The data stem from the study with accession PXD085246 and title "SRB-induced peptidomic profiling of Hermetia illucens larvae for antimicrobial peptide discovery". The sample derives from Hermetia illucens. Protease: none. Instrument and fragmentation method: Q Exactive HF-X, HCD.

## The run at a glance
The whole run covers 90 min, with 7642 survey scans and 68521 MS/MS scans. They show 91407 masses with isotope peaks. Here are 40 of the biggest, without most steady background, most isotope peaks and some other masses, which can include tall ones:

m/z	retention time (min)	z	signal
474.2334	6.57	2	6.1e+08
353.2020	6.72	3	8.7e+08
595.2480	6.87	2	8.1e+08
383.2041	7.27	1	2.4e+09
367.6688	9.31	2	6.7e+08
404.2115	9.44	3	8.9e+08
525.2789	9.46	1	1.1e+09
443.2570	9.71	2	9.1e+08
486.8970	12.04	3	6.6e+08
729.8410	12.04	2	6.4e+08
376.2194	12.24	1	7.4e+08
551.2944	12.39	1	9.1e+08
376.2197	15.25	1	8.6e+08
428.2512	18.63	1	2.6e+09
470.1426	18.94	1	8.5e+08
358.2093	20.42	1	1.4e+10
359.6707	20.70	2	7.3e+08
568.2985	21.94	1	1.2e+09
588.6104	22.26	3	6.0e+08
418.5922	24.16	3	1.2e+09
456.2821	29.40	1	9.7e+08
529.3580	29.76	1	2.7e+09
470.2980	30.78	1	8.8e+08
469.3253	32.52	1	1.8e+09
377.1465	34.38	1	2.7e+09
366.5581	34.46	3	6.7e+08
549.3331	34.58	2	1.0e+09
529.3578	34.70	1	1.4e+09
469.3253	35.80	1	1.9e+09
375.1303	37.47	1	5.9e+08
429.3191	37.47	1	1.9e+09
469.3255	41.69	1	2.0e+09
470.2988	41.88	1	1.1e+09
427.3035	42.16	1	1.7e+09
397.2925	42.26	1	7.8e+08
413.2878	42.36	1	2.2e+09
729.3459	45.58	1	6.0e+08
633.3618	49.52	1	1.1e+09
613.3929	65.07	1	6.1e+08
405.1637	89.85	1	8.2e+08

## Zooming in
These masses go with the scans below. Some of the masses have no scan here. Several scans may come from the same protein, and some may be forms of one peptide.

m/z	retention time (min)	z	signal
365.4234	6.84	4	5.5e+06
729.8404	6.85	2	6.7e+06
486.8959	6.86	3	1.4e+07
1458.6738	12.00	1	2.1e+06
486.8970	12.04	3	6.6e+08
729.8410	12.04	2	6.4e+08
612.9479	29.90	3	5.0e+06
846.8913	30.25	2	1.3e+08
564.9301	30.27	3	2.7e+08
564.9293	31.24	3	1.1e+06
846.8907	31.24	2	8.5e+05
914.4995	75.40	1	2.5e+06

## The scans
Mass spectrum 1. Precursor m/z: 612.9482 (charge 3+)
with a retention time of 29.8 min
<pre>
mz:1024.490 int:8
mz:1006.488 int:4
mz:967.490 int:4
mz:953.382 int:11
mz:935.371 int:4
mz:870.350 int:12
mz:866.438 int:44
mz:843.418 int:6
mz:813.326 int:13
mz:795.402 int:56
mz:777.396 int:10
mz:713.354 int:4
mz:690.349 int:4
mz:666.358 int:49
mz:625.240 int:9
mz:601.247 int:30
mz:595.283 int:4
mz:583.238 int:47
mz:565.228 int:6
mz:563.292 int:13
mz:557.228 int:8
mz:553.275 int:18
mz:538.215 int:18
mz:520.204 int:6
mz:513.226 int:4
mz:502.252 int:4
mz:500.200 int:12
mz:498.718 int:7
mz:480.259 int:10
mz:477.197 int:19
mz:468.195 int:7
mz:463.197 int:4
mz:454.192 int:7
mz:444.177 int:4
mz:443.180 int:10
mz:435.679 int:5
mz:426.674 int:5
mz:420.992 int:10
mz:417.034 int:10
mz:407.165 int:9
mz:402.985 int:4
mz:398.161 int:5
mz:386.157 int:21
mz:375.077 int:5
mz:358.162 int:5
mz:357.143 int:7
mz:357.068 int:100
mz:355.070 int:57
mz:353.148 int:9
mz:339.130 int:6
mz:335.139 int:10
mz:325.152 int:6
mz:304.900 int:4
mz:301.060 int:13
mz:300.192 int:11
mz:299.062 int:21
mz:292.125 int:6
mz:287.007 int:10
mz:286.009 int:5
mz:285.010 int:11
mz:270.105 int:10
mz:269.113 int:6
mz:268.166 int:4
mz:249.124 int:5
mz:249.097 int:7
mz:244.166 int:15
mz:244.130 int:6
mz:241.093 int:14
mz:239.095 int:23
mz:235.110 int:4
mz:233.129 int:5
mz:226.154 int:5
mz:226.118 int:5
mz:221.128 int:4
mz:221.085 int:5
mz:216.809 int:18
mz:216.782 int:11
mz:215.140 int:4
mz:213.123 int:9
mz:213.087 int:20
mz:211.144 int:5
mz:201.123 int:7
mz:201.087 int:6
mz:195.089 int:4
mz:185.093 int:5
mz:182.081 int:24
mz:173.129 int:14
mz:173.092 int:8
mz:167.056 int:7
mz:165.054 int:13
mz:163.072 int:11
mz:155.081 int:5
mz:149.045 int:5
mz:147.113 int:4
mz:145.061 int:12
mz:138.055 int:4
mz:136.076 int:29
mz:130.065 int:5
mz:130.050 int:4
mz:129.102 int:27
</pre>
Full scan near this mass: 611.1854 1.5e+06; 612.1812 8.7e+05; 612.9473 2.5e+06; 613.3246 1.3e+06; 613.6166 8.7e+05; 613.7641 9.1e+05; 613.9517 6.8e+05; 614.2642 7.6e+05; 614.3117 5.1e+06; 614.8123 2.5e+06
Matches: {"[-17.0265]-QHHGGTPDGTAEIRSFGS": "confident"}
Protein: Pupal cuticle protein Edg-78E (HERILL_LOCUS13155, A0A7R8V147)
Ions assigned: y(2)-H2O (145.061) | y(2) (163.072) | b(4)-H2O²⁺ (213.087) | b(2) (249.097) | y(3)-H2O (292.125) | a(3) (358.162) | b(3) (386.157) | b(8)-H2O²⁺ (398.161) | b(8)²⁺ (407.165) | b(9)-H2O²⁺ (426.674) | b(9)²⁺ (435.679) | b(4) (443.180) | b(10)-H2O²⁺ (477.197) | b(5) (500.200) | y(5) (553.275) | b(6)-H2O (583.238) | b(6) (601.247) | y(6) (666.358) | y(7)-H2O (777.396) | y(7) (795.402) | b(8) (813.326) | y(8) (866.438) | b(9) (870.350) | b(10)-H2O (953.382) | y(9) (967.490) | y(10)-H2O (1006.488)

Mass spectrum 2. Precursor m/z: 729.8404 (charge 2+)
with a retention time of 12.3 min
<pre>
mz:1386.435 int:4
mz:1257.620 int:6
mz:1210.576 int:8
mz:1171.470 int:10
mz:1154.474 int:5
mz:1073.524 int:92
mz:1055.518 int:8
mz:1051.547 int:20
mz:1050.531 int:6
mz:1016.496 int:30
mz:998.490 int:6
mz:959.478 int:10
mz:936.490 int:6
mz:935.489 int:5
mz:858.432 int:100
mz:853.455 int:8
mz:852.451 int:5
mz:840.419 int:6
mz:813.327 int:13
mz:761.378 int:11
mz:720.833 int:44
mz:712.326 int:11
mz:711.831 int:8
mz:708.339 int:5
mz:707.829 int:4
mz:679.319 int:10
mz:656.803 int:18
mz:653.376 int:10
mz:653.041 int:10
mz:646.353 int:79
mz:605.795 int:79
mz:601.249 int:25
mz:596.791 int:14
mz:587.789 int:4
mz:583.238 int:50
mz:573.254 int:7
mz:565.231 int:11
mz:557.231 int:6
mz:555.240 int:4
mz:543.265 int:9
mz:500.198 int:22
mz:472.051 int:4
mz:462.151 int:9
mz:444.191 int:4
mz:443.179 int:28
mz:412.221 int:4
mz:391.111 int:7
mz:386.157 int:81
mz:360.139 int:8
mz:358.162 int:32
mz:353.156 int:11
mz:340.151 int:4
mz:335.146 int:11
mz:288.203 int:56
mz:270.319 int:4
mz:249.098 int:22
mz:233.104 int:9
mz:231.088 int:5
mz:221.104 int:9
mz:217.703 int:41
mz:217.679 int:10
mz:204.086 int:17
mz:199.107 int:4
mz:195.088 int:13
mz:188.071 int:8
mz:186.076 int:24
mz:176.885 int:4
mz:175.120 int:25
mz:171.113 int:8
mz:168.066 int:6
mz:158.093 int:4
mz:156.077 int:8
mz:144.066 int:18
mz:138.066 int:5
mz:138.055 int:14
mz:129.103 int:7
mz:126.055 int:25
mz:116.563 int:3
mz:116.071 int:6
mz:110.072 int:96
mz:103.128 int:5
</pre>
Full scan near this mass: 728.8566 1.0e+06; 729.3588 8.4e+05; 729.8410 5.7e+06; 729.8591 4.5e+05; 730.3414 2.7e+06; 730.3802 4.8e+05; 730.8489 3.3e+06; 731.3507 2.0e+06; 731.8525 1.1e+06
Compared with scan 1, this peptide measures about 378.16 Da lighter. The peaks in common include scan 1's b(2), b(3), b(4), b(5), b(6) and b(8). Moved by the same mass: that scan's y(5) to 175.120 (y(1) here), y(6) to 288.203 (y(2) here).
Matches: {"[-17.0265]-QHHGGTPDGTAEIR": "confident"}
Protein: Pupal cuticle protein Edg-78E (HERILL_LOCUS13155, A0A7R8V147)
Ions assigned: imm H (110.072) | y(1)-NH3 (158.093) | internal TP-CO (171.113) | y(1) (175.120) | internal HG (195.088) | internal TP (199.107) | a(2) (221.104) | b(2)-H2O (231.088) | b(2) (249.098) | y(2) (288.203) | internal HGGT (353.156) | a(3) (358.162) | b(3) (386.157) | b(4) (443.179) | b(5) (500.198) | a(6) (573.254) | b(6)-H2O (583.238) | y(12)-H2O²⁺ (596.791) | b(6) (601.249) | y(12)²⁺ (605.795) | y(6) (646.353) | precursor-H2O²⁺ (720.833) | y(7) (761.378) | b(8) (813.327) | y(8)-H2O (840.419) | y(8) (858.432) | y(9) (959.478) | y(10)-H2O (998.490) | y(10) (1016.496) | y(11)-H2O (1055.518) | y(11) (1073.524) | b(12) (1171.470) | y(12) (1210.576)

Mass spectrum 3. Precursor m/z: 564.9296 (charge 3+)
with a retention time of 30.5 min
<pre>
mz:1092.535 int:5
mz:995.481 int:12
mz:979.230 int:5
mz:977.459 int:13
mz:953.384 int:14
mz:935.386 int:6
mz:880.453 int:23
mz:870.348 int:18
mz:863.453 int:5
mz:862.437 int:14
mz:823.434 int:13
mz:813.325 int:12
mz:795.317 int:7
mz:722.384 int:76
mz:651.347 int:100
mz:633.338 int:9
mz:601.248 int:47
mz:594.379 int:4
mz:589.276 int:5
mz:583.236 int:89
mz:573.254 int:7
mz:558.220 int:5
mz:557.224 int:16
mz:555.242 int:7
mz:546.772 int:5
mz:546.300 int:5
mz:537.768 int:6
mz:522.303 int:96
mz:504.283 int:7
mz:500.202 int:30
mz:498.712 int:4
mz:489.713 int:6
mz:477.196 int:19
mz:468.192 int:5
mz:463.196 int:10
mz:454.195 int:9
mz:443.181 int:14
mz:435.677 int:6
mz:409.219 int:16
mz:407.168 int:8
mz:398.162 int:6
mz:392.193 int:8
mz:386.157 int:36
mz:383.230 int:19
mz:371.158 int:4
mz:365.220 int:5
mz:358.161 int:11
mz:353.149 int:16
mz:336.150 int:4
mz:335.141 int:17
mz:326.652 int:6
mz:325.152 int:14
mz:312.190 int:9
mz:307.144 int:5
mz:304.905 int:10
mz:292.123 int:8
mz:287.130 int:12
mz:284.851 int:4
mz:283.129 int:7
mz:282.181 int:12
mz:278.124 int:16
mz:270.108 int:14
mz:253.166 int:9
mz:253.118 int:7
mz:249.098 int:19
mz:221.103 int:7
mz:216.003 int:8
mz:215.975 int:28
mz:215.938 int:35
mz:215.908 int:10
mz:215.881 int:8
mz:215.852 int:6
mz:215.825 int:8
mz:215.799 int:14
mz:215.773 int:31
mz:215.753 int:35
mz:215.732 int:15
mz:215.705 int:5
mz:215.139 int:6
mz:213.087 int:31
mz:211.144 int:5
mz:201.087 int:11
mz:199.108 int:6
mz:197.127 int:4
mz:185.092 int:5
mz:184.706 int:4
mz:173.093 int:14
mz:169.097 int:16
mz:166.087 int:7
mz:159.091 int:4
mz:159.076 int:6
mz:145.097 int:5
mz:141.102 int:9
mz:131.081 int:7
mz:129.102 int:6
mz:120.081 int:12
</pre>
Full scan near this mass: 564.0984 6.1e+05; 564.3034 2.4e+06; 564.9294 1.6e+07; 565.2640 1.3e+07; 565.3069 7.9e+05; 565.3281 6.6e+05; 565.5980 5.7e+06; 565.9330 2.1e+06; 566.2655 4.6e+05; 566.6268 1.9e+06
Against scan 1, the neutral mass is about 144.06 Da lighter. Shared peaks include that scan's b(3), b(4), b(5), b(6), b(8), b(8)²⁺, b(9) and b(9)²⁺. Shifted by that mass: that scan's y(5) to 409.219 (y(3) here), y(6) to 522.303 (y(4) here), y(7) to 651.347 (y(5) here), y(8) to 722.384 (y(6) here), y(9) to 823.434 (y(7) here).
Matches: {"[-17.0265]-QHHGGTPDGTAEIRSF": "confident"}
Protein: Pupal cuticle protein Edg-78E (HERILL_LOCUS13155, A0A7R8V147)
Ions assigned: imm F (120.081) | internal GT-CO (131.081) | internal TA-CO (145.097) | internal GT (159.076) | y(1) (166.087) | internal TA (173.093) | internal TP (199.108) | internal AE (201.087) | b(4)-H2O²⁺ (213.087) | a(2) (221.103) | b(2) (249.098) | y(2) (253.118) | internal PDG (270.108) | b(6)-H2O²⁺ (292.123) | a(3) (358.161) | internal GTPD (371.158) | b(3) (386.157) | y(3)-NH3 (392.193) | b(8)-H2O²⁺ (398.162) | b(8)²⁺ (407.168) | y(3) (409.219) | b(9)²⁺ (435.677) | b(4) (443.181) | b(10)-H2O²⁺ (477.196) | b(5) (500.202) | y(4) (522.303) | y(10)-H2O²⁺ (537.768) | y(10)²⁺ (546.772) | a(6) (573.254) | b(6)-H2O (583.236) | b(6) (601.248) | y(5)-H2O (633.338) | y(5) (651.347) | y(6) (722.384) | b(8)-H2O (795.317) | b(8) (813.325) | y(7) (823.434) | y(8)-H2O (862.437) | b(9) (870.348) | y(8) (880.453) | b(10)-H2O (953.384) | y(9)-H2O (977.459) | y(9) (995.481) | y(10) (1092.535)

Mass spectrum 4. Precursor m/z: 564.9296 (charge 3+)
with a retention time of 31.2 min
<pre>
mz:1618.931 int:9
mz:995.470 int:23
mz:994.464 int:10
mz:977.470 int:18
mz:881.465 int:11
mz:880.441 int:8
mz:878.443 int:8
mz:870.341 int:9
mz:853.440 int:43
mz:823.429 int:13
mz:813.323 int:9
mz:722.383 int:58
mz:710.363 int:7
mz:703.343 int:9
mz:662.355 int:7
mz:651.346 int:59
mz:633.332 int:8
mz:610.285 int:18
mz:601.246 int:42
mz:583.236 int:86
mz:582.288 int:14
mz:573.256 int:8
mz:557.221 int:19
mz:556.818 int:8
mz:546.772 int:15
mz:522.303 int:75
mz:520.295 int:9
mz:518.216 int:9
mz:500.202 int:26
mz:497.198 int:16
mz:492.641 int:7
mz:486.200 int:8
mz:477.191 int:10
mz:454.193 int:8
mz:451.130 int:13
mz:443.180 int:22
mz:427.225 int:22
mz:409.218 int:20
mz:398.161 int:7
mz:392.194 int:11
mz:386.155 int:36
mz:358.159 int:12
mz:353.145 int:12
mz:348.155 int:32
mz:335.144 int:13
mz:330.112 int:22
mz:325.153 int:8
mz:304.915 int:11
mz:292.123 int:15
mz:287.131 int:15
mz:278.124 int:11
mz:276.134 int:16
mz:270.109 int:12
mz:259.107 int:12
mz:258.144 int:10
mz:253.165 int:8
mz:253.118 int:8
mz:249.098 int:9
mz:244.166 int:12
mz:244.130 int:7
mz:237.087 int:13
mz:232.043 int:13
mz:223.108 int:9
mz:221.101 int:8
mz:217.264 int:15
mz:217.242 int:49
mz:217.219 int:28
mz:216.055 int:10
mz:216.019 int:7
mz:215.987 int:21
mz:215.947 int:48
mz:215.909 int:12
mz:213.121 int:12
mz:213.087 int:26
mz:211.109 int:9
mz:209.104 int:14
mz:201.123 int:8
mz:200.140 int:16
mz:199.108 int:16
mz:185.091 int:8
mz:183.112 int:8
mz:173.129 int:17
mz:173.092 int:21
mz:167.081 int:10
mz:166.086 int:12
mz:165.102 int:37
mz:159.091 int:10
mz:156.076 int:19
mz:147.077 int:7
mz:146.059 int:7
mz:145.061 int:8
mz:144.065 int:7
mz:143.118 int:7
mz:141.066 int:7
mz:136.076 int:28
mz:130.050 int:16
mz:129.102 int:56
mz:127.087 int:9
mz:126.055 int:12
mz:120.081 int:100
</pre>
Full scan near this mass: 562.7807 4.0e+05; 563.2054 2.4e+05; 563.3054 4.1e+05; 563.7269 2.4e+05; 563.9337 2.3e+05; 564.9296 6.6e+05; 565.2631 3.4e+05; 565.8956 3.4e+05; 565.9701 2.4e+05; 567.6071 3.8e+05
The same precursor as scan 3. Recurring here: scan 3's y(3), y(4), y(5), y(6), y(7), y(8), y(9) and y(10)²⁺.
Matches: {"[-17.0265]-QHHGGTPDGTAEIRSF": "confident"}
Protein: Pupal cuticle protein Edg-78E (HERILL_LOCUS13155, A0A7R8V147)
Ions assigned: imm F (120.081) | y(1) (166.086) | internal TA (173.092) | internal TP (199.108) | b(4)-H2O²⁺ (213.087) | a(2) (221.101) | b(2) (249.098) | y(2) (253.118) | internal PDG (270.109) | b(6)-H2O²⁺ (292.123) | a(3) (358.159) | b(3) (386.155) | y(3)-NH3 (392.194) | b(8)-H2O²⁺ (398.161) | y(3) (409.218) | b(4) (443.180) | b(10)-H2O²⁺ (477.191) | b(10)²⁺ (486.200) | b(5) (500.202) | y(4) (522.303) | y(10)²⁺ (546.772) | a(6) (573.256) | b(6)-H2O (583.236) | b(6) (601.246) | y(5)-H2O (633.332) | y(5) (651.346) | y(6) (722.383) | b(8) (813.323) | y(7) (823.429) | b(9) (870.341) | y(8) (880.441) | y(9)-H2O (977.470) | y(9) (995.470)

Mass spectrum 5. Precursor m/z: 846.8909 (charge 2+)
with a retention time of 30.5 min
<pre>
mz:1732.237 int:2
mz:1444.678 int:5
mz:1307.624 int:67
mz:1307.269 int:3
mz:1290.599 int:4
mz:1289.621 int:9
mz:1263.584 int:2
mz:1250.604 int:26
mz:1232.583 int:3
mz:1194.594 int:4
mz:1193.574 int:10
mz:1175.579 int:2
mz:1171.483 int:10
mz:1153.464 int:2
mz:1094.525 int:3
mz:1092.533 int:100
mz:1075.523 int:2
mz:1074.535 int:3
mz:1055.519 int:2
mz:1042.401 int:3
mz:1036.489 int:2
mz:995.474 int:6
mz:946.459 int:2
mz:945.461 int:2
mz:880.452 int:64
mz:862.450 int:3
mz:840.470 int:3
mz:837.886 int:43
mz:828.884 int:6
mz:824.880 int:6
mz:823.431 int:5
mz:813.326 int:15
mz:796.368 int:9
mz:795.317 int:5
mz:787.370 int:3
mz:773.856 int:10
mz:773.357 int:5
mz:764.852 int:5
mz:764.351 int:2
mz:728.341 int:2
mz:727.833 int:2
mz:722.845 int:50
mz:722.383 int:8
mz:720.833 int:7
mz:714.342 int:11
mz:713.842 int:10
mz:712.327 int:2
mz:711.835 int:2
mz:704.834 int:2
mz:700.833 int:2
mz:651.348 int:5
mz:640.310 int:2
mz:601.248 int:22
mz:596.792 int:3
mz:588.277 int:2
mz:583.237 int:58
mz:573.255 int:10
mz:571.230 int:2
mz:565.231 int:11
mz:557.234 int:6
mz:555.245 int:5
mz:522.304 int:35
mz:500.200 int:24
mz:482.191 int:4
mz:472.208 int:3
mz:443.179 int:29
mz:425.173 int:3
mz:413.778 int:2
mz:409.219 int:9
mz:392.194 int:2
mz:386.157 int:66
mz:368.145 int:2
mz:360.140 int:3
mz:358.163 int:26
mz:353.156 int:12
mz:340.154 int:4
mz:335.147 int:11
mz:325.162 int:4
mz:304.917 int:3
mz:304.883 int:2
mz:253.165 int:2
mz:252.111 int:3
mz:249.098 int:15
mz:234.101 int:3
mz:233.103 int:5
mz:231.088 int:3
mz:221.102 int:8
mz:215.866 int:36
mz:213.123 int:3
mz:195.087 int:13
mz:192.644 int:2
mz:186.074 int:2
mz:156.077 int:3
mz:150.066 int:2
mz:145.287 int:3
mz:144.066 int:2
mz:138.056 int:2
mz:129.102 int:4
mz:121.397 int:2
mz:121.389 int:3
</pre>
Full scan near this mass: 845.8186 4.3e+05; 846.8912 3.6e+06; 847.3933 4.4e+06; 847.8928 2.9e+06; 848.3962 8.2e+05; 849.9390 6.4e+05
The same neutral mass as scan 3, in a different charge state and at about the same time. The peaks in common include that scan's y(3), y(4), y(5), y(6), y(7), y(8), y(9) and y(10).
Matches: {"[-17.0265]-QHHGGTPDGTAEIRSF": "confident"}
Protein: Pupal cuticle protein Edg-78E (HERILL_LOCUS13155, A0A7R8V147)
Ions assigned: internal HG (195.087) | a(2) (221.102) | b(2)-H2O (231.088) | b(2) (249.098) | internal HGG (252.111) | internal HGGT (353.156) | a(3) (358.163) | b(3)-H2O (368.145) | b(3) (386.157) | y(3)-NH3 (392.194) | y(3) (409.219) | b(4)-H2O (425.173) | b(4) (443.179) | a(5) (472.208) | b(5)-H2O (482.191) | b(5) (500.200) | y(4) (522.304) | a(6) (573.255) | b(6)-H2O (583.237) | b(6) (601.248) | y(5) (651.348) | b(14)-H2O²⁺ (711.835) | b(14)-NH3²⁺ (712.327) | y(14)-H2O²⁺ (713.842) | y(14)-H2O²⁺ M+1 (714.342) | b(14)²⁺ (720.833) | y(6) (722.383) | y(14)²⁺ (722.845) | b(15)²⁺ (764.351) | b(8)-H2O (795.317) | b(8) (813.326) | y(7) (823.431) | precursor-H2O²⁺ (837.886) | y(8)-H2O (862.450) | y(8) (880.452) | y(9) (995.474) | y(10) (1092.533) | b(12)-H2O (1153.464) | b(12) (1171.483) | y(11)-H2O (1175.579) | y(11) (1193.574) | y(12)-H2O (1232.583) | y(12) (1250.604) | y(13)-H2O (1289.621) | y(13)-NH3 (1290.599) | y(13) (1307.624) | y(14) (1444.678)

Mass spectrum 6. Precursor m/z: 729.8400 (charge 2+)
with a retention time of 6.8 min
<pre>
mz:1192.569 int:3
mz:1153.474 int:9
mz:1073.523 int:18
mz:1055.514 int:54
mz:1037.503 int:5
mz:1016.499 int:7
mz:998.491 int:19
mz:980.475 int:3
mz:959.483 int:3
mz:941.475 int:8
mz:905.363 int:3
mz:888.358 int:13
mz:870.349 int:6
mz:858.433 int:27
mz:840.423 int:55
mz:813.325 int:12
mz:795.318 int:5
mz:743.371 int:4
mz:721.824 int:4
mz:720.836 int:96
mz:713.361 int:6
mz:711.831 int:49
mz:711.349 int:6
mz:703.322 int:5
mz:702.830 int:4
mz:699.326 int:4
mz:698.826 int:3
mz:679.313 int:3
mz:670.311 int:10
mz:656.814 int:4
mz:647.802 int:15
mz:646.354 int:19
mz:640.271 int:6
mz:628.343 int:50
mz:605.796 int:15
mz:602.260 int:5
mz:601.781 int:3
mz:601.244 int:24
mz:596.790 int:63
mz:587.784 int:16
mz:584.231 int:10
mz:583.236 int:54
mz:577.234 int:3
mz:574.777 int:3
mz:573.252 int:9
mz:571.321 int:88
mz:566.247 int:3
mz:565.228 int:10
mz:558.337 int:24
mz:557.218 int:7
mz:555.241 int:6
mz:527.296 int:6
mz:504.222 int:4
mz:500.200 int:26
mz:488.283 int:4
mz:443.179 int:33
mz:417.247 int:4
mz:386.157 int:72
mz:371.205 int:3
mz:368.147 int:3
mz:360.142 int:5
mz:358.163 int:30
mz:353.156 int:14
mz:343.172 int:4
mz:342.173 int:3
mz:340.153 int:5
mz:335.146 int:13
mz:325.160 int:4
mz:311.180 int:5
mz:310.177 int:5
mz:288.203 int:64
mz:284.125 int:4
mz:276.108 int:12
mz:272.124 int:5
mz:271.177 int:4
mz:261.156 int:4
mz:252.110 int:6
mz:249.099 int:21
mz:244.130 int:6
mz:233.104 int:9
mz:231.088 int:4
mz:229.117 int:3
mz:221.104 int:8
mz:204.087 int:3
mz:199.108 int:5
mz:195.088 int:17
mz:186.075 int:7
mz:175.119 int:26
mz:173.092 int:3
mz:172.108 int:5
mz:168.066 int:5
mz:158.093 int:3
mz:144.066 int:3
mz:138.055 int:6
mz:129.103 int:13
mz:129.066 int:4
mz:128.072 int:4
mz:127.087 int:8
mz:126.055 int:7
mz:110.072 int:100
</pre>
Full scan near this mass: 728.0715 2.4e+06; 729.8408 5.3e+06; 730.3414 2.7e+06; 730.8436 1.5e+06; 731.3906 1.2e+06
The same precursor as scan 2, but 5 min earlier. Recurring here: scan 2's y(1), y(2), y(6), y(8), y(9), y(10), y(11) and y(12)²⁺.
Matches: {"[-17.0265]-QHHGGTPDGTAEIR": "confident"}
Protein: Pupal cuticle protein Edg-78E (HERILL_LOCUS13155, A0A7R8V147)
Ions assigned: imm H (110.072) | y(1)-NH3 (158.093) | internal TA (173.092) | y(1) (175.119) | internal HG (195.088) | internal TP (199.108) | a(2) (221.104) | b(2)-H2O (231.088) | b(2) (249.099) | internal HGG (252.110) | y(2)-NH3 (271.177) | y(2) (288.203) | internal HGGT (353.156) | a(3) (358.163) | b(3)-H2O (368.147) | b(3) (386.157) | y(3) (417.247) | b(4) (443.179) | y(4) (488.283) | b(5) (500.200) | y(5)-H2O (571.321) | a(6) (573.252) | b(12)-H2O²⁺ (577.234) | b(6)-H2O (583.236) | y(12)-H2O²⁺ (596.790) | b(6) (601.244) | y(12)²⁺ (605.796) | y(6)-H2O (628.343) | y(6) (646.354) | precursor-H2O²⁺ (720.836) | y(7)-H2O (743.371) | b(8)-H2O (795.318) | b(8) (813.325) | y(8)-H2O (840.423) | y(8) (858.433) | b(9) (870.349) | y(9)-H2O (941.475) | y(9) (959.483) | y(10)-H2O (998.491) | y(10) (1016.499) | y(11)-H2O (1055.514) | y(11) (1073.523) | b(12)-H2O (1153.474) | y(12)-H2O (1192.569)

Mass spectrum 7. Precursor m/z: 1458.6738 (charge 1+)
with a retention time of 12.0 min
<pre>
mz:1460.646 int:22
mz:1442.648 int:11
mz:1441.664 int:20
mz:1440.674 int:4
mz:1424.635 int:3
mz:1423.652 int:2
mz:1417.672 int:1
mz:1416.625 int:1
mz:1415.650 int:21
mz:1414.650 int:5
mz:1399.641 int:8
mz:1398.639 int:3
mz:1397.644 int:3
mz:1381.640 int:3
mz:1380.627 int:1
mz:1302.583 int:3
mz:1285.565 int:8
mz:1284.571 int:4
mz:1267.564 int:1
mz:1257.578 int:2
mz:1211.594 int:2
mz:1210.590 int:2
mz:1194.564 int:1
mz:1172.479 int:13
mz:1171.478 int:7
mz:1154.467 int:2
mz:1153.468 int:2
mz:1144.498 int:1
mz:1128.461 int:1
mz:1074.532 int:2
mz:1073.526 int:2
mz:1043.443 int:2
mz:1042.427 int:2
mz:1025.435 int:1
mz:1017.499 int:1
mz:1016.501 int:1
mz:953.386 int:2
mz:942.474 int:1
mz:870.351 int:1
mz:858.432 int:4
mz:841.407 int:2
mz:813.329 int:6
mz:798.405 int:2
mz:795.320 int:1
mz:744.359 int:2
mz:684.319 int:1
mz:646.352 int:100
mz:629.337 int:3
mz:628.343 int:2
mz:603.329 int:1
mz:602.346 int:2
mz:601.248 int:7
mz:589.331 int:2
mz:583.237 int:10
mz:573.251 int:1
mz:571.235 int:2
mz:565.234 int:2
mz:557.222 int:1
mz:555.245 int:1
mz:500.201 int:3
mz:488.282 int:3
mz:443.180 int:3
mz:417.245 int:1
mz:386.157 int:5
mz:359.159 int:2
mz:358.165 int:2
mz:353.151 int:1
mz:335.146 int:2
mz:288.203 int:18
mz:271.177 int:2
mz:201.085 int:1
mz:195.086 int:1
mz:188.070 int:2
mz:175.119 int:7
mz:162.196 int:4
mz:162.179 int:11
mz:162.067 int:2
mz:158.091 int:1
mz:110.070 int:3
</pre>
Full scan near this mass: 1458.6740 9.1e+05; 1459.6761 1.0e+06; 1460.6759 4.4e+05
The same neutral mass as scan 2, at another charge and at about the same time. Recurring here: that scan's b(12), y(1), y(2), y(6), y(8), y(10), y(11) and y(12).
Matches: {"[-17.0265]-QHHGGTPDGTAEIR": "confident"}
Protein: Pupal cuticle protein Edg-78E (HERILL_LOCUS13155, A0A7R8V147)
Ions assigned: imm H (110.070) | y(1) (175.119) | internal HG (195.086) | y(2) (288.203) | a(3) (358.165) | internal GTAE (359.159) | b(3) (386.157) | y(3) (417.245) | b(4) (443.180) | y(4) (488.282) | b(5) (500.201) | internal PDGTAE (571.235) | a(6) (573.251) | y(5) (589.331) | b(6) (601.248) | y(6) (646.352) | y(7)-NH3 (744.359) | b(8)-H2O (795.320) | b(8) (813.329) | y(8)-NH3 (841.407) | y(8) (858.432) | b(9) (870.351) | b(10)-H2O (953.386) | y(10) (1016.501) | y(10) M+1 (1017.499) | b(11) (1042.427) | y(11) (1073.526) | b(12)-H2O (1153.468) | b(12)-H2O M+1 (1154.467) | b(12) (1171.478) | y(12) (1210.590) | b(13) (1284.571) | precursor-H2O (1440.674)

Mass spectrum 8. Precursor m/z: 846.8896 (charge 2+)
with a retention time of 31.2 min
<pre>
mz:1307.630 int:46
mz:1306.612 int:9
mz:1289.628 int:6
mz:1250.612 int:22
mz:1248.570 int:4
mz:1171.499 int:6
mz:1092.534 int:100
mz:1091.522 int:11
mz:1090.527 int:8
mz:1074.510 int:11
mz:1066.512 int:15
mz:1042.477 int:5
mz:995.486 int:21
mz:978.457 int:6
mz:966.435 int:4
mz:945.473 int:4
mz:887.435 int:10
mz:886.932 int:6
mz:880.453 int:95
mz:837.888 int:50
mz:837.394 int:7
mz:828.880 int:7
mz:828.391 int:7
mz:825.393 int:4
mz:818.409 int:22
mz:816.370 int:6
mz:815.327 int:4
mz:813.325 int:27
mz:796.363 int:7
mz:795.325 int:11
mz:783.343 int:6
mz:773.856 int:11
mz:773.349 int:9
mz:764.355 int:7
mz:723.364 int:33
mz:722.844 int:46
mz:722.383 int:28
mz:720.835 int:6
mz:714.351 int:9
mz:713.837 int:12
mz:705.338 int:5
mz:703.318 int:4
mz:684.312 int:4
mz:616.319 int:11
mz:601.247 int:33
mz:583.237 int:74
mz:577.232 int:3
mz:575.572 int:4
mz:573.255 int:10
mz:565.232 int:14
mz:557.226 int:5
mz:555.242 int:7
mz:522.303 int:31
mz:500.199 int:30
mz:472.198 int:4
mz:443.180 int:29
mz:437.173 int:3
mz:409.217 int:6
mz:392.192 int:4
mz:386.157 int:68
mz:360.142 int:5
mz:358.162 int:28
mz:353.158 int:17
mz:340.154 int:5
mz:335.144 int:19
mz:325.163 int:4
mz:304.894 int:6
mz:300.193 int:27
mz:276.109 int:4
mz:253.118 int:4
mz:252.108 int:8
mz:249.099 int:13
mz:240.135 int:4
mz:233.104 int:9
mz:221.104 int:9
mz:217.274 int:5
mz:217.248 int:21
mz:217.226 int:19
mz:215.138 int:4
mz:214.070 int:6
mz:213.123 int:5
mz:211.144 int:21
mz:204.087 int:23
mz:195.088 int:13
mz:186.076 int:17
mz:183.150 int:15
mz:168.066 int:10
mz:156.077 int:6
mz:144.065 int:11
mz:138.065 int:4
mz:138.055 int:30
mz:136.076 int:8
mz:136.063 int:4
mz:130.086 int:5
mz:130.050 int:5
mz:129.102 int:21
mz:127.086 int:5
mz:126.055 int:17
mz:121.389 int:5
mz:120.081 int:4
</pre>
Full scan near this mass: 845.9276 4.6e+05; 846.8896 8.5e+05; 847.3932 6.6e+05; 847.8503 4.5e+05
The same neutral mass as scan 3, in a different charge state. The peaks in common include scan 3's b(8), y(2), y(3), y(4), y(6), y(8), y(9) and y(10).
Matches: {"[-17.0265]-QHHGGTPDGTAEIRSF": "confident"}
Protein: Pupal cuticle protein Edg-78E (HERILL_LOCUS13155, A0A7R8V147)
Ions assigned: imm F (120.081) | internal HG (195.088) | a(2) (221.104) | b(2) (249.099) | internal HGG (252.108) | y(2) (253.118) | internal HGGT (353.158) | a(3) (358.162) | b(3) (386.157) | y(3)-NH3 (392.192) | y(3) (409.217) | b(4) (443.180) | b(5) (500.199) | y(4) (522.303) | a(6) (573.255) | b(12)-H2O²⁺ (577.232) | b(6)-H2O (583.237) | b(6) (601.247) | y(14)-H2O²⁺ (713.837) | b(14)²⁺ (720.835) | y(6) (722.383) | y(14)²⁺ (722.844) | b(15)²⁺ (764.355) | b(8)-H2O (795.325) | b(8) (813.325) | precursor-H2O²⁺ (837.888) | y(8) (880.453) | y(9)-NH3 (978.457) | y(9) (995.486) | y(10)-H2O (1074.510) | y(10) (1092.534) | y(12) (1250.612) | y(13)-H2O (1289.628) | y(13) (1307.630)

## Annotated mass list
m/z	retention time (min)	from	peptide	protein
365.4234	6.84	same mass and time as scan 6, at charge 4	[-17.0265]-QHHGGTPDGTAEIR	Pupal cuticle protein Edg-78E (A0A7R8V147)
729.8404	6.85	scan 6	[-17.0265]-QHHGGTPDGTAEIR	Pupal cuticle protein Edg-78E (A0A7R8V147)
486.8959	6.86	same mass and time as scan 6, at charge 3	[-17.0265]-QHHGGTPDGTAEIR	Pupal cuticle protein Edg-78E (A0A7R8V147)
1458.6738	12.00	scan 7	[-17.0265]-QHHGGTPDGTAEIR	Pupal cuticle protein Edg-78E (A0A7R8V147)
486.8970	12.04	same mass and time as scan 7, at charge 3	[-17.0265]-QHHGGTPDGTAEIR	Pupal cuticle protein Edg-78E (A0A7R8V147)
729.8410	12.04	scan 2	[-17.0265]-QHHGGTPDGTAEIR	Pupal cuticle protein Edg-78E (A0A7R8V147)
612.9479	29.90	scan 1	[-17.0265]-QHHGGTPDGTAEIRSFGS	Pupal cuticle protein Edg-78E (A0A7R8V147)
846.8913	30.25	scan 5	[-17.0265]-QHHGGTPDGTAEIRSF	Pupal cuticle protein Edg-78E (A0A7R8V147)
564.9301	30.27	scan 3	[-17.0265]-QHHGGTPDGTAEIRSF	Pupal cuticle protein Edg-78E (A0A7R8V147)
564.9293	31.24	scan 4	[-17.0265]-QHHGGTPDGTAEIRSF	Pupal cuticle protein Edg-78E (A0A7R8V147)
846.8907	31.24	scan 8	[-17.0265]-QHHGGTPDGTAEIRSF	Pupal cuticle protein Edg-78E (A0A7R8V147)
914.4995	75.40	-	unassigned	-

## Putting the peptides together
- Scans 1, 2, 3, 4, 5, 6, 7 and 8: 3 peptides of Pupal cuticle protein Edg-78E (HERILL_LOCUS13155, A0A7R8V147). These scans cover residues 17-34 of its 130 residues.